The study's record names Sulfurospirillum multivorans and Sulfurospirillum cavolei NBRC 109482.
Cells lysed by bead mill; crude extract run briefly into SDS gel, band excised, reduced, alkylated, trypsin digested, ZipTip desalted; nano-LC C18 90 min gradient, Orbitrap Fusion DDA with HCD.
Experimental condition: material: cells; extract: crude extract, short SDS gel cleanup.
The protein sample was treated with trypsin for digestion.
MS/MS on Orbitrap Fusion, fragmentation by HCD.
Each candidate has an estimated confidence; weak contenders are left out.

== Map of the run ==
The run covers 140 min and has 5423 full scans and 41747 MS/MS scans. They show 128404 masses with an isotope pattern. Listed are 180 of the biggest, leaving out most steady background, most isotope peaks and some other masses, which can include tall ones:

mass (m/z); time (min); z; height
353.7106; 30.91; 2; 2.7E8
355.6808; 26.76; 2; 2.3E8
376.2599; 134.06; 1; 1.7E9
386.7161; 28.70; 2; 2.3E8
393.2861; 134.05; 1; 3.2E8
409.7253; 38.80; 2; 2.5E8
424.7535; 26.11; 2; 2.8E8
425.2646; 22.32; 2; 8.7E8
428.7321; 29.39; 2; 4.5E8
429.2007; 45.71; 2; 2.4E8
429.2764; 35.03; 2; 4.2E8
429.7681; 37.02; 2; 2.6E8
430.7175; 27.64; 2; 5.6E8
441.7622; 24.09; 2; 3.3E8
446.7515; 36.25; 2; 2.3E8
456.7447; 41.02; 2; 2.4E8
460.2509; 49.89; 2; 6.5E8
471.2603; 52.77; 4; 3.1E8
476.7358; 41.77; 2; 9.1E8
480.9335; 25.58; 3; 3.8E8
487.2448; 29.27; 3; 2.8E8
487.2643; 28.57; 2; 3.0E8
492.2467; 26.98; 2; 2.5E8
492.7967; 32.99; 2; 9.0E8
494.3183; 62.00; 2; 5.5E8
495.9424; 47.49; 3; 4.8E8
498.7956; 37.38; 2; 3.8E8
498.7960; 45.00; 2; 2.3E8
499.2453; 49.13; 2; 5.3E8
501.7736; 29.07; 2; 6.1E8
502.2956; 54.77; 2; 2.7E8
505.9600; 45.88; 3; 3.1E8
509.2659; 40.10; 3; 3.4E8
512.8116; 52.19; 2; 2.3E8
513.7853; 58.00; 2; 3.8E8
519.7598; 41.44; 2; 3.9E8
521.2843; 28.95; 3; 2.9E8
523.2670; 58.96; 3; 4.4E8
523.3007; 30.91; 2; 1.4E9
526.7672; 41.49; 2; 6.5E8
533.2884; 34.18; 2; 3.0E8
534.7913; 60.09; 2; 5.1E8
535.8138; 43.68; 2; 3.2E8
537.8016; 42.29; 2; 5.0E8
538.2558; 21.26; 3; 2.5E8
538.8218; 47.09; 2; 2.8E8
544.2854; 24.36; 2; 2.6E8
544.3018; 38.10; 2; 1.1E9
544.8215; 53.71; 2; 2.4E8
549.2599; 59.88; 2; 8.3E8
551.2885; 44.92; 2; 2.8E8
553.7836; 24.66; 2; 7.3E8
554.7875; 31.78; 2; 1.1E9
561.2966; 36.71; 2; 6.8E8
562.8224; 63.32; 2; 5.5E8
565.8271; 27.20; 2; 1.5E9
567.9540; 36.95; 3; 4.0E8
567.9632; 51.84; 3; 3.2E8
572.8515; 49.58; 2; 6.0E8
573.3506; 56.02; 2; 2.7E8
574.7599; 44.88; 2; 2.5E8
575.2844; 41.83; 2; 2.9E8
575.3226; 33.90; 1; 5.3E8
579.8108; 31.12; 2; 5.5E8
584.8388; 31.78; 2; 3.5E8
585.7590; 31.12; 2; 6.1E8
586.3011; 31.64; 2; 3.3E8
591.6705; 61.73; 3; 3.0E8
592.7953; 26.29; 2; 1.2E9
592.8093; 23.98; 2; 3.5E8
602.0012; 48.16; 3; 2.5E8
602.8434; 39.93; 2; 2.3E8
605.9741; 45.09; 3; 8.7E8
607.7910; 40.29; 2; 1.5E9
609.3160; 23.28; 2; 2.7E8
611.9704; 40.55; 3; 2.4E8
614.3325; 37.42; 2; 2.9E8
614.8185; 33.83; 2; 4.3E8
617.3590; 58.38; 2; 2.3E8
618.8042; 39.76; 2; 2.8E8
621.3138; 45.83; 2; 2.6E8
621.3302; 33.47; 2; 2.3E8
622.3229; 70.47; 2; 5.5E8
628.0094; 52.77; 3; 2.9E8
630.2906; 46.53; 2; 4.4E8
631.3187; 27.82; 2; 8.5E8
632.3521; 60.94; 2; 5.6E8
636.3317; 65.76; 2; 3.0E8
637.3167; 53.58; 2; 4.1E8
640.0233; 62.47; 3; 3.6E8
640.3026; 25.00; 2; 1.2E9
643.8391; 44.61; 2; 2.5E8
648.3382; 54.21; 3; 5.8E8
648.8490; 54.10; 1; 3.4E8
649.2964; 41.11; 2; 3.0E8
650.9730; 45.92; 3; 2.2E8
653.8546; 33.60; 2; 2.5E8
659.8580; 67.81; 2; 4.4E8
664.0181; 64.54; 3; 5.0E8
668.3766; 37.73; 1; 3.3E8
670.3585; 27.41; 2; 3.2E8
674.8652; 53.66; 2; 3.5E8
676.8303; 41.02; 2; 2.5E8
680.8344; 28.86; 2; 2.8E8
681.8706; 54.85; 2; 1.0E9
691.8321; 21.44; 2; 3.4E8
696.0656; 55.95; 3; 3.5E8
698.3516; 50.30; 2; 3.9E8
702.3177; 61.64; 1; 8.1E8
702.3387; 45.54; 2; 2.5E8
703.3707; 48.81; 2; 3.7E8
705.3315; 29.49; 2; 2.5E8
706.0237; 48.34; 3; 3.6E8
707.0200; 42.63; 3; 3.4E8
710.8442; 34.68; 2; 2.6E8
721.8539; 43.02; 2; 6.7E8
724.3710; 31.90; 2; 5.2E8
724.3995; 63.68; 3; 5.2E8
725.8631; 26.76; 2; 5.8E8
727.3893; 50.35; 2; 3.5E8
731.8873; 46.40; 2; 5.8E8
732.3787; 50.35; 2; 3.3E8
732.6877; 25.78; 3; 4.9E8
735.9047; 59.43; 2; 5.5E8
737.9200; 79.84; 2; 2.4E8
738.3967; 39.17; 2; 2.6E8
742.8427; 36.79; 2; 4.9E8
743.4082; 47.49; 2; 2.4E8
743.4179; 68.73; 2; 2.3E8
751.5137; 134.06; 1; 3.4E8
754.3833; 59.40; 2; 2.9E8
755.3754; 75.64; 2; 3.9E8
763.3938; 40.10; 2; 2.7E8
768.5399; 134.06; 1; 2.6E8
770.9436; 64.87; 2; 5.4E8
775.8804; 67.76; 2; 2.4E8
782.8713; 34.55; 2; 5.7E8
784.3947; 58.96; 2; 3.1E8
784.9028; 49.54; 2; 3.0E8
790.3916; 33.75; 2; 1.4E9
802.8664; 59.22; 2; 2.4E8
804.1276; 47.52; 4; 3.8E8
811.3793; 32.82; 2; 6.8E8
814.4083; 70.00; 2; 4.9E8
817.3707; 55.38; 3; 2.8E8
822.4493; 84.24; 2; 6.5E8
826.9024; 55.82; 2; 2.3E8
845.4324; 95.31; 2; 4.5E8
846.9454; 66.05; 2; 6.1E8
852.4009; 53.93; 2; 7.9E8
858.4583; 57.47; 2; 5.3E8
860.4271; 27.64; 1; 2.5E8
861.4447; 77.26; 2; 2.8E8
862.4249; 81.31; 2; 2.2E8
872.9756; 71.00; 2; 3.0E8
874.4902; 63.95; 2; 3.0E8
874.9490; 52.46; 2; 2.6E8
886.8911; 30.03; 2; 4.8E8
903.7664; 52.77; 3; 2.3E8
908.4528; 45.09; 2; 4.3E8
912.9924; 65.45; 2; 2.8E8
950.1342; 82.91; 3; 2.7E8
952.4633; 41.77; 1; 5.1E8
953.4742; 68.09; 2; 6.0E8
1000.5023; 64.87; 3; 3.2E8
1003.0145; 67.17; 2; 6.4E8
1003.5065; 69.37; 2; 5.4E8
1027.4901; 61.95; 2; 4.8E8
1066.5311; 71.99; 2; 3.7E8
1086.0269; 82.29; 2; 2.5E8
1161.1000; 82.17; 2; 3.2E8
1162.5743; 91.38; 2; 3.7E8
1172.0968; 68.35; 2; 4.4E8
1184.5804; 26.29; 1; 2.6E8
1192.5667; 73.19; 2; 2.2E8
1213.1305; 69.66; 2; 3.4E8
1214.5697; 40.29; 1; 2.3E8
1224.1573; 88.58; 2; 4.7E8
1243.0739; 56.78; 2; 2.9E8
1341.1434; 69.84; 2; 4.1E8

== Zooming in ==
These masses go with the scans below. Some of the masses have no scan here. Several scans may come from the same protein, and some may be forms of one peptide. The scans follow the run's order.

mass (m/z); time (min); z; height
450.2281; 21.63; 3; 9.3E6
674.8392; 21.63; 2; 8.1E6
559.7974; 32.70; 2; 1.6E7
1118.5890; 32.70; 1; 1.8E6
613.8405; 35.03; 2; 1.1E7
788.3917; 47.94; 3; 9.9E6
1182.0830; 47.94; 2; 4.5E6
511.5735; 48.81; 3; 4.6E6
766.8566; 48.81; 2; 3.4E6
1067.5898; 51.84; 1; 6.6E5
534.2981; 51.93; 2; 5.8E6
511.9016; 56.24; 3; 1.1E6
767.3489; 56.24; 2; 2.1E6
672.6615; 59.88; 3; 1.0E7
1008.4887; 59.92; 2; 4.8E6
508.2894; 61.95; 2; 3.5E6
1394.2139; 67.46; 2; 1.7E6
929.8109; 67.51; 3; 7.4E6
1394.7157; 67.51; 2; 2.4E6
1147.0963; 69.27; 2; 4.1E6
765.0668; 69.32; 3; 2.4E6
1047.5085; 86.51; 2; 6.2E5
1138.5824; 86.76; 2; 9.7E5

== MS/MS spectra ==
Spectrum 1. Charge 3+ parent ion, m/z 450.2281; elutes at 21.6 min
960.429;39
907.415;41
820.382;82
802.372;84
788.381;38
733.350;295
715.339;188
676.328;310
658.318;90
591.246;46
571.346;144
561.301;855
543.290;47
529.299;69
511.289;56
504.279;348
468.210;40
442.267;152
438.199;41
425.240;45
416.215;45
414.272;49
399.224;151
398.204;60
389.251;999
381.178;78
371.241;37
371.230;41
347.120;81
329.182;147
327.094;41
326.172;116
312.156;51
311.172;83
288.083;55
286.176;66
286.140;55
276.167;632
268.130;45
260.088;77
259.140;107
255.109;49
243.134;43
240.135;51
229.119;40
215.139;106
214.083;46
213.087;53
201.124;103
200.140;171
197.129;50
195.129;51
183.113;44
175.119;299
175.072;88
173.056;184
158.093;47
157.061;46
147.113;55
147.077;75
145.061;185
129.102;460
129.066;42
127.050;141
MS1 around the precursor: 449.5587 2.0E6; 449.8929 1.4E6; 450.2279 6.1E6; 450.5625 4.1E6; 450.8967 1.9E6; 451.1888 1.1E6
Proposed peptides:
  AKELSSGDGDLTR (confidence 98%)
Protein: Methyl-accepting chemotaxis protein (SMUL_0302, A0AA86AJU1)
Matched peaks:
127.050  SG-H2O internal
145.061  SG internal
147.077  SS-CO internal
157.061  SS-H2O internal
158.093  y1-NH3+
173.056  GD internal
175.072  SS internal
175.119  y1+
183.113  b2-NH3+
195.129  y3++
197.129  LT-H2O internal
200.140  b2+
201.124  LS internal
215.139  LT internal
229.119  DL internal
243.134  EL internal
259.140  y2-NH3+
260.088  SGD internal
276.167  y2+
286.140  GDL internal
288.083  DGD internal
311.172  b3-H2O+
312.156  b3-NH3+
329.182  b3+
347.120  SSGD internal
371.230  KEL internal
371.241  y3-H2O+
389.251  y3+
414.272  a4+
425.240  b4-NH3+
442.267  b4+
504.279  y4+
511.289  b5-H2O+
529.299  b5+
543.290  y5-H2O+
561.301  y5+
658.318  y6-H2O+
676.328  y6+
715.339  y7-H2O+
733.350  y7+
788.381  b8+
802.372  y8-H2O+
820.382  y8+
907.415  y9+
960.429  b10+

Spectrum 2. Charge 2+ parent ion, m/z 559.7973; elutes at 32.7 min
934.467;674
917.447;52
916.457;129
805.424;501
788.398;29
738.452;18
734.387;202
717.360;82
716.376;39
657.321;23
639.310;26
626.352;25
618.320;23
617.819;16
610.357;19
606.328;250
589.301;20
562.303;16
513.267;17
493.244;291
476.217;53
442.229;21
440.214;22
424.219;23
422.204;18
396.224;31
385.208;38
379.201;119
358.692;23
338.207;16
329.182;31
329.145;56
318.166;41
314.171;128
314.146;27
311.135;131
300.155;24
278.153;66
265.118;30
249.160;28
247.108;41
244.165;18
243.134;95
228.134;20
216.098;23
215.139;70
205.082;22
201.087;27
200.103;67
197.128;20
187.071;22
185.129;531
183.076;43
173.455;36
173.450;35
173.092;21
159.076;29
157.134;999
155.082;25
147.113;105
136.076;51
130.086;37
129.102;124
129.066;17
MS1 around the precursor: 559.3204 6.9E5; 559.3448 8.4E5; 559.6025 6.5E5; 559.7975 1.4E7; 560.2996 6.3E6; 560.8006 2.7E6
Proposed peptides:
  ALEAQINTMK (confidence 99%)
Protein: Methyl-accepting chemotaxis protein (SMUL_0302, A0AA86AJU1)
Matched peaks:
129.102  y1-H2O+
130.086  y1-NH3+
147.113  y1+
157.134  a2+
173.092  EA-CO internal
183.076  EA-H2O internal
185.129  b2+
200.103  AQ internal
201.087  EA internal
215.139  LE-CO internal
216.098  NT internal
228.134  IN internal
243.134  LE internal
278.153  y2+
311.135  EAQ-H2O internal
314.171  b3+
329.145  EAQ internal
329.182  INT internal
358.692  y6-H2O++
379.201  y3+
385.208  b4+
442.229  LEAQ internal
476.217  y4-NH3+
493.244  y4+
513.267  b5+
589.301  y5-NH3+
606.328  y5+
626.352  b6+
716.376  y6-H2O+
717.360  y6-NH3+
734.387  y6+
788.398  y7-NH3+
805.424  y7+
916.457  y8-H2O+
917.447  y8-NH3+
934.467  y8+

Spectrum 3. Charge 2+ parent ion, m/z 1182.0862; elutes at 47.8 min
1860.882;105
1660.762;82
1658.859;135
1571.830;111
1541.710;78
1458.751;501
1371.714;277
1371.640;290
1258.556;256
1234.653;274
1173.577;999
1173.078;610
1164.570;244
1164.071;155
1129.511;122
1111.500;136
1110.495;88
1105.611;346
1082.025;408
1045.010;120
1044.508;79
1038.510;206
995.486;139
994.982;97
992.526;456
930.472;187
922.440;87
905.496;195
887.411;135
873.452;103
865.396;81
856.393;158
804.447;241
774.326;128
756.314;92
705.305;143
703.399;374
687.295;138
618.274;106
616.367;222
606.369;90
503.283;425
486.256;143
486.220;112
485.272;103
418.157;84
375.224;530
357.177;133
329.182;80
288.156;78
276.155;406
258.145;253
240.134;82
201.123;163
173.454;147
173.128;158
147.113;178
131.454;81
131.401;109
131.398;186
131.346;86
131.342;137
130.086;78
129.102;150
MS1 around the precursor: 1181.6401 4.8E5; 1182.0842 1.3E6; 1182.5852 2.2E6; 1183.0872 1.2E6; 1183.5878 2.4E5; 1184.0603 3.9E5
Proposed peptides:
  SLSSENSSISHELSTTSLQVEK (confidence 99%)
Protein: Methyl-accepting chemotaxis protein (SMUL_0302, A0AA86AJU1)
Matched peaks:
129.102  y1-H2O+
130.086  y1-NH3+
147.113  y1+
173.128  a2+
201.123  b2+
258.145  y2-H2O+
276.155  y2+
288.156  b3+
329.182  SLQ internal
357.177  b4-H2O+
375.224  y3+
418.157  SSEN internal
485.272  y4-H2O+
486.220  b5-H2O+
486.256  y4-NH3+
503.283  y4+
616.367  y5+
618.274  b6+
687.295  b7-H2O+
703.399  y6+
705.305  b7+
774.326  b8-H2O+
804.447  y7+
865.396  b17-H2O++
873.452  y16++
887.411  b9-H2O+
905.496  y8+
922.440  b18-NH3++
930.472  y17++
992.526  y9+
994.982  b19++
995.486  b19++ isotope
1038.510  y19++
1044.508  b20++
1045.010  b20++ isotope
1082.025  y20++
1105.611  y10+
1111.500  b11-H2O+
1129.511  b11+
1173.078  precursor-H2O++
1173.577  precursor-NH3++
1234.653  y11+
1258.556  b12+
1371.640  b13+
1371.714  y12+
1458.751  y13+
1541.710  b15-H2O+
1571.830  y14+
1658.859  y15+
1660.762  b16+
1860.882  b18+

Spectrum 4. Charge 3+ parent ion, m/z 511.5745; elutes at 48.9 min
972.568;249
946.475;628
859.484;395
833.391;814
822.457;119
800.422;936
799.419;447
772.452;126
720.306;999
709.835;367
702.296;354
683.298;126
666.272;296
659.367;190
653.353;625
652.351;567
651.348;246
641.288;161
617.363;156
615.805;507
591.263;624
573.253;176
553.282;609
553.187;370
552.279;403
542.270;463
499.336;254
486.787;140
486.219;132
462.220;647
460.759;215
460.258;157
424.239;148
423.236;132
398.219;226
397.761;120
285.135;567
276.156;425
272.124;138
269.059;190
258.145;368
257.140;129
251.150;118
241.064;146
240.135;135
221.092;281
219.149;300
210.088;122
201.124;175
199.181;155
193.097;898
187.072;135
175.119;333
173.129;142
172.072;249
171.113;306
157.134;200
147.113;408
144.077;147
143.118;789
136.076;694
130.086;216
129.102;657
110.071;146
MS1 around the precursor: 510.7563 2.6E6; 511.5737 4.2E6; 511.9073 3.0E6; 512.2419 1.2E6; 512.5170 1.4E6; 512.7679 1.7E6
Proposed peptides:
  NGMFHIIEEGEEK (confidence 99%)
Protein: Methyl-accepting chemotaxis protein (SMUL_0302, A0AA86AJU1)
Matched peaks:
110.071  immonium H
129.102  y1-H2O+
130.086  y1-NH3+
144.077  a2+
147.113  y1+
172.072  b2+
258.145  y2-H2O+
276.156  y2+
398.219  FHI internal
462.220  y4+
542.270  y9++
573.253  y5-H2O+
591.263  y5+
615.805  y10++
683.298  b6-NH3+
702.296  y6-H2O+
709.835  y12++
720.306  y6+
833.391  y7+
946.475  y8+
Likely also present: GLSTTVLSLC[+57.0215]PVKR, 3+, precursor 510.96. Ions: b2+ 171.113, y1+ 175.119, y4+ 499.336, y5+ 659.367, y6+ 772.452, y7+ 859.484, y8+ 972.568

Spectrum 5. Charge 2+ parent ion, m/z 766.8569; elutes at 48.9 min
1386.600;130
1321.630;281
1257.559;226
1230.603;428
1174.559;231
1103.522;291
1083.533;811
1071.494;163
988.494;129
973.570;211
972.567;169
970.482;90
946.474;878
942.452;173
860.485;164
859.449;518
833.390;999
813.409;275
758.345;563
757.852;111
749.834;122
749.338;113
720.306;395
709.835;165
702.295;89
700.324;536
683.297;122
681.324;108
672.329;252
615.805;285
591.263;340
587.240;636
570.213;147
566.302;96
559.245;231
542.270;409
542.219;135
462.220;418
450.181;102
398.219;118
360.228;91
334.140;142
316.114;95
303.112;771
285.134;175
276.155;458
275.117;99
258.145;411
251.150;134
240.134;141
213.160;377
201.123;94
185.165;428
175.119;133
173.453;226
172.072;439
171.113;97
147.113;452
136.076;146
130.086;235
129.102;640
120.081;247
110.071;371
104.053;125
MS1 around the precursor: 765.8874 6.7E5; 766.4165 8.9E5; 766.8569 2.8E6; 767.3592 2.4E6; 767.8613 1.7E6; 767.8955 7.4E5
Same neutral mass as scan 4, in a different charge state and at about the same time. Recurring here: that scan's y4+, y5+, y6+, y7+, y8+, y9++, y10++ and y12++.
Proposed peptides:
  NGMFHIIEEGEEK (confidence 99%)
Protein: Methyl-accepting chemotaxis protein (SMUL_0302, A0AA86AJU1)
Matched peaks:
104.053  immonium M
110.071  immonium H
120.081  immonium F
129.102  y1-H2O+
130.086  y1-NH3+
147.113  y1+
172.072  b2+
251.150  HI internal
258.145  y2-H2O+
275.117  a3+
276.155  y2+
285.134  FH internal
303.112  b3+
316.114  EEG internal
398.219  FHI internal
450.181  b4+
462.220  y4+
542.270  y9++
559.245  a5+
570.213  b5-NH3+
587.240  b5+
591.263  y5+
615.805  y10++
672.329  a6+
681.324  y11++
683.297  b6-NH3+
700.324  b6+
702.295  y6-H2O+
709.835  y12++
720.306  y6+
757.852  precursor-H2O++
758.345  precursor-NH3++
813.409  b7+
833.390  y7+
942.452  b8+
946.474  y8+
1071.494  b9+
1083.533  y9+
1230.603  y10+
1257.559  b11+
1386.600  b12+
Likely also present: IVFADEPTANLDTK, 2+, precursor 767.40. Ions: b2+ 213.160, b3+ 360.228, y8+ 859.449, y9+ 988.494, y10+ 1103.522, y11+ 1174.559, y12+ 1321.630

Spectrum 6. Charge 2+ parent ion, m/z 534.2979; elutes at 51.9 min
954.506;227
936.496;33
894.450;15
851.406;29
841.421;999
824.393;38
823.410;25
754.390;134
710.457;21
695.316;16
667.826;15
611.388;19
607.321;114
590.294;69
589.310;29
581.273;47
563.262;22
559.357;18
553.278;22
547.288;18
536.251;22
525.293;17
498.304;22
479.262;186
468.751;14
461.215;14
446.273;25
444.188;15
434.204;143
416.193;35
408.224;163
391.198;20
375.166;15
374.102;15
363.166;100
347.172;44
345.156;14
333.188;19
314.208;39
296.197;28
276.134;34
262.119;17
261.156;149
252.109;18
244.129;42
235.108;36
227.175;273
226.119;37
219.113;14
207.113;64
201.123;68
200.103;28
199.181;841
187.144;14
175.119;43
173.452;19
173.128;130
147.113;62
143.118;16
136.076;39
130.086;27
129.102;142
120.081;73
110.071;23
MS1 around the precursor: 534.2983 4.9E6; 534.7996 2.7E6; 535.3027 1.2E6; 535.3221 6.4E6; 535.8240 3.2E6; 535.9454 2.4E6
Proposed peptides:
  ILSFQAFNK (confidence 99%)
Protein: Methyl-accepting chemotaxis protein (SMUL_0302, A0AA86AJU1)
Matched peaks:
120.081  immonium F
129.102  y1-H2O+
130.086  y1-NH3+
147.113  y1+
173.128  LS-CO internal
199.181  a2+
200.103  QA internal
201.123  LS internal
207.113  SF-CO internal
219.113  AF internal
227.175  b2+
235.108  SF internal
244.129  y2-NH3+
261.156  y2+
262.119  FN internal
276.134  FQ internal
296.197  b3-H2O+
314.208  b3+
345.156  SFQ-H2O internal
347.172  FQA internal
363.166  SFQ internal
391.198  y3-NH3+
408.224  y3+
434.204  SFQA internal
461.215  QAFN internal
468.751  y8-H2O++
479.262  y4+
525.293  precursor-H2O++
590.294  y5-NH3+
607.321  y5+
754.390  y6+
823.410  y7-H2O+
824.393  y7-NH3+
841.421  y7+
936.496  y8-H2O+
954.506  y8+

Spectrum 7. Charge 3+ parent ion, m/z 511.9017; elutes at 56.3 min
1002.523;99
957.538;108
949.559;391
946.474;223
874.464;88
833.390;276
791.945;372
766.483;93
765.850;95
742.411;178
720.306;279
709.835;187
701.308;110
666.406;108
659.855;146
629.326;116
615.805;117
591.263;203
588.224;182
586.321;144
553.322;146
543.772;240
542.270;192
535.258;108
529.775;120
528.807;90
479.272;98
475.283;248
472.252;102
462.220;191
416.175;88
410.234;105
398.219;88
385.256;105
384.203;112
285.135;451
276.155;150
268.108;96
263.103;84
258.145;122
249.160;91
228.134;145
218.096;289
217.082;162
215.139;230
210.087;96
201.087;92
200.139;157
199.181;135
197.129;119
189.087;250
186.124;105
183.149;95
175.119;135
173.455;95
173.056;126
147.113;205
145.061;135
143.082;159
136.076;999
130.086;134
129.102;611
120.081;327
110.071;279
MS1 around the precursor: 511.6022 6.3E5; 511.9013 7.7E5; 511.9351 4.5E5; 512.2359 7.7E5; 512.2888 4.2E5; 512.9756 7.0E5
Relative to scan 4, the neutral mass is about 0.98 Da heavier. Recurring here: scan 4's y4+, y5+, y6+, y7+, y8+, y9++, y10++ and y12++. Shifted by that mass: that scan's b2+ to 173.056.
Proposed peptides:
  N[+0.9840]GMFHIIEEGEEK (confidence 99%)
Protein: Methyl-accepting chemotaxis protein (SMUL_0302, A0AA86AJU1)
Matched peaks:
110.071  immonium H
120.081  immonium F
129.102  y1-H2O+
130.086  y1-NH3+
145.061  a2+
147.113  y1+
173.056  b2+
258.145  y2-H2O+
276.155  y2+
398.219  FHI internal
416.175  MFH internal
462.220  y4+
542.270  y9++
588.224  b5+
591.263  y5+
615.805  y10++
701.308  b6+
709.835  y12++
720.306  y6+
833.390  y7+
946.474  y8+

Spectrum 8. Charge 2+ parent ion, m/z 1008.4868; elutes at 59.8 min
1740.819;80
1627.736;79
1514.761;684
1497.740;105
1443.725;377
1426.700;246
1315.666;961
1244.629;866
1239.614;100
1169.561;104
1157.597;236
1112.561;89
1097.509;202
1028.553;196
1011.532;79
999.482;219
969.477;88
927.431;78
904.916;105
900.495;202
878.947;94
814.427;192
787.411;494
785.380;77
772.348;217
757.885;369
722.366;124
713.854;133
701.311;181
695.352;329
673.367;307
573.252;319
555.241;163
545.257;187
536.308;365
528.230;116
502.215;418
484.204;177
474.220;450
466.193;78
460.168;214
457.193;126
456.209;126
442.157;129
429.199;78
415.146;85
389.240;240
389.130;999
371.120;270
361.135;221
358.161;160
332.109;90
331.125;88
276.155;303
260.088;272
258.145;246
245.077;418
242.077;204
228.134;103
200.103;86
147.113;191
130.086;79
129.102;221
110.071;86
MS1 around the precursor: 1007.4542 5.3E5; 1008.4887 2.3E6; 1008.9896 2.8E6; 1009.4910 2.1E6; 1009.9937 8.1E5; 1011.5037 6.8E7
Proposed peptides:
  GSDEIAQASEQINHFIEK (confidence 99%)
Protein: Methyl-accepting chemotaxis protein (SMUL_0302, A0AA86AJU1)
Matched peaks:
110.071  immonium H
129.102  y1-H2O+
130.086  y1-NH3+
147.113  y1+
200.103  AQ internal
228.134  IN internal
242.077  b3-H2O+
245.077  DE internal
258.145  y2-H2O+
260.088  b3+
276.155  y2+
332.109  SDE internal
358.161  DEI internal
361.135  a4+
371.120  b4-H2O+
389.130  b4+
389.240  y3+
429.199  DEIA internal
474.220  a5+
484.204  b5-H2O+
502.215  b5+
536.308  y4+
545.257  a6+
555.241  b6-H2O+
573.252  b6+
673.367  y5+
701.311  b7+
713.854  y12-NH3++
722.366  y12++
757.885  y13++
772.348  b8+
787.411  y6+
814.427  y14++
878.947  y15++
900.495  y7+
999.482  precursor-H2O++
1011.532  y8-NH3+
1028.553  y8+
1157.597  y9+
1244.629  y10+
1315.666  y11+
1426.700  y12-NH3+
1443.725  y12+
1497.740  y13-NH3+
1514.761  y13+
1627.736  b15+
1740.819  b16+

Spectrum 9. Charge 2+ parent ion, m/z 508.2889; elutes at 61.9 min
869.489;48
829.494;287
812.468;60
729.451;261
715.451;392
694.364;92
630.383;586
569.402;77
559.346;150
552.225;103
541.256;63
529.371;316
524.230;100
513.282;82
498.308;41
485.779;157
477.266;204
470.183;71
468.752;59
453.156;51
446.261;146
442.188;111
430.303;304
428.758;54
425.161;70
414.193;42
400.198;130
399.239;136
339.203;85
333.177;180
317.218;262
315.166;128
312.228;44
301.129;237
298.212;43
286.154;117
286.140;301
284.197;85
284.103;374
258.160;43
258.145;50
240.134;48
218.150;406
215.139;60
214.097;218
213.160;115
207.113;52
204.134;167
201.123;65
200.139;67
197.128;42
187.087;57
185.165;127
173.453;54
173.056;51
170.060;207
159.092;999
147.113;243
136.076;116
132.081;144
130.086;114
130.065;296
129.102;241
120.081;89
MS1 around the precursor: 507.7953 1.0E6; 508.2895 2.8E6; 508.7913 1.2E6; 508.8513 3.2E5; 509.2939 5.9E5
Proposed peptides:
  WNWVLVAK (confidence 99%)
Protein: Methyl-accepting chemotaxis protein (SMUL_0302, A0AA86AJU1)
Matched peaks:
129.102  y1-H2O+
130.086  y1-NH3+
147.113  y1+
159.092  immonium W
185.165  VL-CO internal
200.139  y2-H2O+
201.123  y2-NH3+
213.160  VL internal
218.150  y2+
258.160  WV-CO internal
284.103  b2-NH3+
284.197  LVA internal
286.154  WV internal
301.129  b2+
312.228  VLV internal
317.218  y3+
399.239  WVL internal
400.198  NWV internal
430.303  y4+
470.183  b3-NH3+
498.308  WVLV internal
513.282  NWVL internal
529.371  y5+
715.451  y6+
812.468  y7-NH3+
829.494  y7+

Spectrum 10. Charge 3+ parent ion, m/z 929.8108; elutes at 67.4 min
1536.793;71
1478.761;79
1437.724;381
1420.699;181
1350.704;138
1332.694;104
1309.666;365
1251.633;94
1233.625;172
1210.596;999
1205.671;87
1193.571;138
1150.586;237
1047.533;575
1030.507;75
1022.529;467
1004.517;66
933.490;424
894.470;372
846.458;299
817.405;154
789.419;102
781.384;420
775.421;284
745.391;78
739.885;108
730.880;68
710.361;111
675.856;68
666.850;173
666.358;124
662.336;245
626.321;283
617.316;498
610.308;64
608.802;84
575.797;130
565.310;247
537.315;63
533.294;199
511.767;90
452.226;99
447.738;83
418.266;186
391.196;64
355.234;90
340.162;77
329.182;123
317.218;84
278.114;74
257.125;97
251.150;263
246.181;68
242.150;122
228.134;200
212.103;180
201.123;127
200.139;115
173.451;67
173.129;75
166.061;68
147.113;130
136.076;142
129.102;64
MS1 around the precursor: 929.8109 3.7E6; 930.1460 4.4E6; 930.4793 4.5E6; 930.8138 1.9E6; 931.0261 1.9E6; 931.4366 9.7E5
Proposed peptides:
  IHSNITDLQQTVQVYNSALEDTAVK (confidence 99%)
Protein: Methyl-accepting chemotaxis protein (SMUL_0302, A0AA86AJU1)
Matched peaks:
129.102  y1-H2O+
136.076  immonium Y
147.113  y1+
200.139  NI-CO internal
201.123  y4-NH3++
228.134  NI internal
242.150  LQ internal
246.181  y2+
251.150  b2+
257.125  QQ internal
278.114  YN internal
317.218  y3+
329.182  NIT internal
391.196  b7++
418.266  y4+
447.738  b8++
452.226  b4+
511.767  b9++
533.294  y5+
537.315  a5+
565.310  b5+
575.797  b10++
617.316  b11-H2O++
626.321  b11++
662.336  y6+
666.358  b6+
666.850  b12-H2O++
675.856  b12++
710.361  y13-H2O++
730.880  b13-H2O++
739.885  b13++
775.421  y7+
781.384  b7+
789.419  b14++
846.458  y8+
894.470  b8+
933.490  y9+
1004.517  b9-H2O+
1022.529  b9+
1030.507  y10-NH3+
1047.533  y10+
1150.586  b10+
1193.571  y11-NH3+
1210.596  y11+
1233.625  b11-H2O+
1251.633  b11+
1309.666  y12+
1332.694  b12-H2O+
1350.704  b12+
1420.699  y13-NH3+
1437.724  y13+
1478.761  b13+
1536.793  y14+

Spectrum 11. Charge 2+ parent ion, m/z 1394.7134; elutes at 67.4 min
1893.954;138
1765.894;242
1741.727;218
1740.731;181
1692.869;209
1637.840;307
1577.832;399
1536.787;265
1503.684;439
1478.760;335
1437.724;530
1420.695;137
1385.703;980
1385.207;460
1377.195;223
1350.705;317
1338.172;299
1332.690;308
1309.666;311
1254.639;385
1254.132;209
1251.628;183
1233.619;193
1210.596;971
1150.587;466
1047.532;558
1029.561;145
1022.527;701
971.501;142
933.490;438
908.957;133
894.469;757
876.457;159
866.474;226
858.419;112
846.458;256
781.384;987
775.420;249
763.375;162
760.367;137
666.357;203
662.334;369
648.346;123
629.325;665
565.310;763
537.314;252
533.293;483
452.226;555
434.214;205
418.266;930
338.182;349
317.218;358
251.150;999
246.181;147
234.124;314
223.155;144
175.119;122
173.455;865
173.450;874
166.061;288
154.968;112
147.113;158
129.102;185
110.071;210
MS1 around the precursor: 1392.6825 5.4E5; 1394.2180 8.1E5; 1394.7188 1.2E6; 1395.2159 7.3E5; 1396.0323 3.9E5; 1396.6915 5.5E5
Proposed peptides:
  IHSNITDLQQTVQVYNSALEDTAVK via the M+1 peak (confidence 99%)
Protein: Methyl-accepting chemotaxis protein (SMUL_0302, A0AA86AJU1)
Matched peaks:
110.071  immonium H
129.102  y1-H2O+
147.113  y1+
223.155  a2+
246.181  y2+
251.150  b2+
317.218  y3+
338.182  b3+
418.266  y4+
434.214  b4-H2O+
452.226  b4+
533.293  y5+
537.314  a5+
565.310  b5+
648.346  b6-H2O+
662.334  y6+
666.357  b6+
763.375  b7-H2O+
775.420  y7+
781.384  b7+
846.458  y8+
866.474  a8+
876.457  b8-H2O+
894.469  b8+
933.490  y9+
1022.527  b9+
1047.532  y10+
1150.587  b10+
1210.596  y11+
1233.619  b11-H2O+
1251.628  b11+
1309.666  y12+
1332.690  b12-H2O+
1350.705  b12+
1385.207  precursor-H2O++
1385.703  precursor-NH3++
1420.695  y13-NH3+
1437.724  y13+
1478.760  b13+
1536.787  y14+
1577.832  b14+
1637.840  y15+
1765.894  y16+
1893.954  y17+

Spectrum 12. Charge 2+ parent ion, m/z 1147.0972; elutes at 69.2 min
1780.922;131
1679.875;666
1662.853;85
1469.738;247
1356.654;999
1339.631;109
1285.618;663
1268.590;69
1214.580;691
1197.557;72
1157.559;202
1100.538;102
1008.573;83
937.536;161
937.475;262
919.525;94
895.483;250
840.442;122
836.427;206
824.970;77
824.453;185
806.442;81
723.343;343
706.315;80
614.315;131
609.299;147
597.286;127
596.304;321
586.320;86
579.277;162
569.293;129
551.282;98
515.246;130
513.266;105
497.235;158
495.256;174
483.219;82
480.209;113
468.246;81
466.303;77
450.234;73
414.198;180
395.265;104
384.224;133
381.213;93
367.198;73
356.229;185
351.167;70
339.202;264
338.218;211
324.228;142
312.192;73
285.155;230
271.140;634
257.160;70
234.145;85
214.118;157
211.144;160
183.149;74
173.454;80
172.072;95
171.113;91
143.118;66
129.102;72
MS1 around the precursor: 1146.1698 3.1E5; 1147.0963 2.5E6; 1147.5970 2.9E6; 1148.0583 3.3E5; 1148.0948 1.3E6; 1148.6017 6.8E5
Proposed peptides:
  VNGIETPLIAAGGYTLNNNFSK (confidence 99%)
Protein: Methyl-accepting chemotaxis protein (SMUL_0302, A0AA86AJU1)
Matched peaks:
129.102  y1-H2O+
143.118  GI-CO internal
171.113  GI internal
172.072  NG internal
183.149  PL-CO internal
211.144  PL internal
214.118  b2+
234.145  y2+
271.140  b3+
285.155  NGI internal
312.192  TPL internal
324.228  PLI internal
356.229  a4+
367.198  b4-NH3+
381.213  y3+
384.224  b4+
395.265  PLIA internal
414.198  NGIE internal
466.303  PLIAA internal
495.256  y4+
513.266  b5+
586.320  a6+
596.304  b6-H2O+
597.286  b6-NH3+
609.299  y5+
614.315  b6+
706.315  y6-NH3+
723.343  y6+
806.442  b8-H2O+
824.453  b8+
836.427  y7+
840.442  y16++
919.525  b9-H2O+
937.475  y8+
937.536  b9+
1008.573  b10+
1100.538  y9+
1157.559  y10+
1197.557  y11-NH3+
1214.580  y11+
1268.590  y12-NH3+
1285.618  y12+
1339.631  y13-NH3+
1356.654  y13+
1469.738  y14+
1662.853  y16-NH3+
1679.875  y16+
1780.922  y17+

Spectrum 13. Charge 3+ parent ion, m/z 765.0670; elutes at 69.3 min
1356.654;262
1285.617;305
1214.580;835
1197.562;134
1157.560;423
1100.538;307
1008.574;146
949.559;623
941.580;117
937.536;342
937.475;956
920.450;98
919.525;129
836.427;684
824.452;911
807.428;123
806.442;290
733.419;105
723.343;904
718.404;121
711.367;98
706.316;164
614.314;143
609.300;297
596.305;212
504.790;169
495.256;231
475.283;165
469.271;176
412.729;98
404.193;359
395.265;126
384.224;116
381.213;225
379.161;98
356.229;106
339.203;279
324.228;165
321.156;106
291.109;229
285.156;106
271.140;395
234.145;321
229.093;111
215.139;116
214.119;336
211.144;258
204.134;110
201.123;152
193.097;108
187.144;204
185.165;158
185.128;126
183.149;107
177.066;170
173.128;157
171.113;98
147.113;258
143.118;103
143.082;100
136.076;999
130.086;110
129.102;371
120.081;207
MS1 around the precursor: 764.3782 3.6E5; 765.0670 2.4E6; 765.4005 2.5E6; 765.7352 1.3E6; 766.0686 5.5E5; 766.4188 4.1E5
The same neutral mass as scan 12, in a different charge state and at about the same time. Shared peaks include that scan's y6+, y7+, y8+, y9+, y10+, y11+, y12+ and y13+.
Proposed peptides:
  VNGIETPLIAAGGYTLNNNFSK (confidence 99%)
Protein: Methyl-accepting chemotaxis protein (SMUL_0302, A0AA86AJU1)
Matched peaks:
120.081  immonium F
129.102  y1-H2O+
130.086  y1-NH3+
136.076  immonium Y
143.082  AA internal
143.118  GI-CO internal
147.113  y1+
171.113  GI internal
183.149  PL-CO internal
185.128  IA internal
187.144  TL-CO internal
211.144  PL internal
214.119  b2+
215.139  TL internal
229.093  NN internal
234.145  y2+
271.140  b3+
285.156  NGI internal
324.228  PLI internal
356.229  a4+
379.161  GGYT internal
381.213  y3+
384.224  b4+
395.265  PLIA internal
495.256  y4+
596.305  b6-H2O+
609.300  y5+
614.314  b6+
706.316  y6-NH3+
711.367  b7+
723.343  y6+
806.442  b8-H2O+
807.428  b8-NH3+
824.452  b8+
836.427  y7+
919.525  b9-H2O+
920.450  y8-NH3+
937.475  y8+
937.536  b9+
1008.574  b10+
1100.538  y9+
1157.560  y10+
1197.562  y11-NH3+
1214.580  y11+
1285.617  y12+
1356.654  y13+

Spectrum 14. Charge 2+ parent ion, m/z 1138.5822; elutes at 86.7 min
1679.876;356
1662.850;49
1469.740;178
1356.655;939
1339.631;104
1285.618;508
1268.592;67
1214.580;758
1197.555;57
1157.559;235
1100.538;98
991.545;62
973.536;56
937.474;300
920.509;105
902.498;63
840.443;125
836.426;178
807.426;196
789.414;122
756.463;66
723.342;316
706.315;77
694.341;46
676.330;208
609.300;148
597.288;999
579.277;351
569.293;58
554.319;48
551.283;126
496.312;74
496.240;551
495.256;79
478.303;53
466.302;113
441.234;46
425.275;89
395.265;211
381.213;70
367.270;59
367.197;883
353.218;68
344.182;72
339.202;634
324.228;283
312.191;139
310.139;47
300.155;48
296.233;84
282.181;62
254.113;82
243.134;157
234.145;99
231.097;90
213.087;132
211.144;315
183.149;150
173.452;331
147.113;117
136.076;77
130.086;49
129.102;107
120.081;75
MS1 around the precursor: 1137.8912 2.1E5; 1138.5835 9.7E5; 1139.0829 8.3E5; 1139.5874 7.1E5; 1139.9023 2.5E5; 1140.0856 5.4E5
Relative to scan 13, this peptide measures about 17.03 Da lighter. The peaks in common include that scan's y6+, y7+, y8+, y9+, y10+, y11+, y12+ and y13+. Moved by the same mass: scan 13's b3+ to 254.113, b4+ to 367.197, b6+ to 597.288, b7+ to 694.341, b8+ to 807.426.
Proposed peptides:
  VN[-17.0265]GIETPLIAAGGYTLNNNFSK (confidence 70%)
  something unlisted (confidence 30%)
Protein: Methyl-accepting chemotaxis protein (SMUL_0302, A0AA86AJU1), if the peptide is right
Matched peaks:
120.081  immonium F
129.102  y1-H2O+
130.086  y1-NH3+
136.076  immonium Y
147.113  y1+
183.149  PL-CO internal
211.144  PL internal
213.087  ET-H2O internal
231.097  ET internal
234.145  y2+
243.134  IE internal
254.113  b3+
300.155  GIE internal
312.191  TPL internal
324.228  PLI internal
339.202  a4+
344.182  IET internal
367.197  b4+
381.213  y3+
395.265  PLIA internal
425.275  TPLI internal
441.234  IETP internal
466.302  PLIAA internal
495.256  y4+
496.240  b5+
569.293  a6+
579.277  b6-H2O+
597.288  b6+
609.300  y5+
676.330  b7-H2O+
694.341  b7+
706.315  y6-NH3+
723.342  y6+
789.414  b8-H2O+
807.426  b8+
836.426  y7+
840.443  y16++
902.498  b9-H2O+
920.509  b9+
937.474  y8+
973.536  b10-H2O+
991.545  b10+
1100.538  y9+
1157.559  y10+
1197.555  y11-NH3+
1214.580  y11+
1268.592  y12-NH3+
1285.618  y12+
1339.631  y13-NH3+
1356.655  y13+
1469.740  y14+
1662.850  y16-NH3+
1679.876  y16+

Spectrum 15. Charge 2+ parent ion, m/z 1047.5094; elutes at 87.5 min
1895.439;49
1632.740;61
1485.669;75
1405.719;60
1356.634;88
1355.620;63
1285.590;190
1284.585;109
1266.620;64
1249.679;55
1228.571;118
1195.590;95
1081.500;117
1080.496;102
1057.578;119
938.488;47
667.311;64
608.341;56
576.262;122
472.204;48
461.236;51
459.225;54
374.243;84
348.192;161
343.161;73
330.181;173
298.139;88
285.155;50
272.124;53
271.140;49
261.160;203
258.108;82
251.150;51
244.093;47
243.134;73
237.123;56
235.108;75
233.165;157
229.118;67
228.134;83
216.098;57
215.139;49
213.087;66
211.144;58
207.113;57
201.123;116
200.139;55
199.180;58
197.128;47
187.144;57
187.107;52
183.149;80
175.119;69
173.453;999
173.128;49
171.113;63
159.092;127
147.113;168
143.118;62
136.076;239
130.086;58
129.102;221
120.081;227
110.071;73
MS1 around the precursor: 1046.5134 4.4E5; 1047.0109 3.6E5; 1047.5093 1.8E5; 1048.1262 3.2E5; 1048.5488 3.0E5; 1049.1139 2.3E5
Proposed peptides:
  LFSIFEAGFGSFNVDANEK via the M+2 peak (confidence 99%)
Protein: Methyl-accepting chemotaxis protein (SMUL_0302, A0AA86AJU1)
Matched peaks:
120.081  immonium F
129.102  y1-H2O+
130.086  y1-NH3+
147.113  y1+
233.165  a2+
258.108  EAG internal
261.160  b2+
330.181  b3-H2O+
348.192  b3+
461.236  y4+
576.262  y5+
608.341  b5+
1080.496  y10+
1081.500  y10+ isotope
1284.585  y12+
1285.590  y12+ isotope
1355.620  y13+
1356.634  y13+ isotope

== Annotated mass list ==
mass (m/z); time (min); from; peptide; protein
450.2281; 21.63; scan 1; AKELSSGDGDLTR; Methyl-accepting chemotaxis protein (A0AA86AJU1)
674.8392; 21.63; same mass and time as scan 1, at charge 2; AKELSSGDGDLTR; Methyl-accepting chemotaxis protein (A0AA86AJU1)
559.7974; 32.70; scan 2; ALEAQINTMK; Methyl-accepting chemotaxis protein (A0AA86AJU1)
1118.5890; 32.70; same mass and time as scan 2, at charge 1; ALEAQINTMK; Methyl-accepting chemotaxis protein (A0AA86AJU1)
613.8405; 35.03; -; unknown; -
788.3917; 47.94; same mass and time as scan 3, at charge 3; SLSSENSSISHELSTTSLQVEK; Methyl-accepting chemotaxis protein (A0AA86AJU1)
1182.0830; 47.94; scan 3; SLSSENSSISHELSTTSLQVEK; Methyl-accepting chemotaxis protein (A0AA86AJU1)
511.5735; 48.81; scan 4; NGMFHIIEEGEEK; Methyl-accepting chemotaxis protein (A0AA86AJU1)
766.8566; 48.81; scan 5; NGMFHIIEEGEEK; Methyl-accepting chemotaxis protein (A0AA86AJU1)
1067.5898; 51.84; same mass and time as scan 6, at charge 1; ILSFQAFNK; Methyl-accepting chemotaxis protein (A0AA86AJU1)
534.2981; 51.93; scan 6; ILSFQAFNK; Methyl-accepting chemotaxis protein (A0AA86AJU1)
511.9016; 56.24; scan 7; N[+0.9840]GMFHIIEEGEEK; Methyl-accepting chemotaxis protein (A0AA86AJU1)
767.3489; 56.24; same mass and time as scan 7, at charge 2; N[+0.9840]GMFHIIEEGEEK; Methyl-accepting chemotaxis protein (A0AA86AJU1)
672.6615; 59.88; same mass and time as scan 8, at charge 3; GSDEIAQASEQINHFIEK; Methyl-accepting chemotaxis protein (A0AA86AJU1)
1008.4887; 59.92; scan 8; GSDEIAQASEQINHFIEK; Methyl-accepting chemotaxis protein (A0AA86AJU1)
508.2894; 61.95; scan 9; WNWVLVAK; Methyl-accepting chemotaxis protein (A0AA86AJU1)
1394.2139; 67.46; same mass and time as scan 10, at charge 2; IHSNITDLQQTVQVYNSALEDTAVK; Methyl-accepting chemotaxis protein (A0AA86AJU1)
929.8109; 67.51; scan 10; IHSNITDLQQTVQVYNSALEDTAVK; Methyl-accepting chemotaxis protein (A0AA86AJU1)
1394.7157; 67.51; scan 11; IHSNITDLQQTVQVYNSALEDTAVK via the M+1 peak; Methyl-accepting chemotaxis protein (A0AA86AJU1)
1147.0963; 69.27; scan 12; VNGIETPLIAAGGYTLNNNFSK; Methyl-accepting chemotaxis protein (A0AA86AJU1)
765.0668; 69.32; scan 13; VNGIETPLIAAGGYTLNNNFSK; Methyl-accepting chemotaxis protein (A0AA86AJU1)
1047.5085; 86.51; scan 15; LFSIFEAGFGSFNVDANEK via the M+2 peak; Methyl-accepting chemotaxis protein (A0AA86AJU1)
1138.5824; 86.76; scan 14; VN[-17.0265]GIETPLIAAGGYTLNNNFSK (uncertain); Methyl-accepting chemotaxis protein (A0AA86AJU1), if the peptide is right

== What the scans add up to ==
- Scans 1, 2, 3, 4, 5, 6, 7, 8, 9, 10, 11, 12, 13 and 15: 10 peptides of Methyl-accepting chemotaxis protein (SMUL_0302, A0AA86AJU1). These scans cover residues 43-86, 89-110, 208-217, 258-287, 338-350, 356-373 and 383-404 of its 656 residues. Scan 14 may belong here too.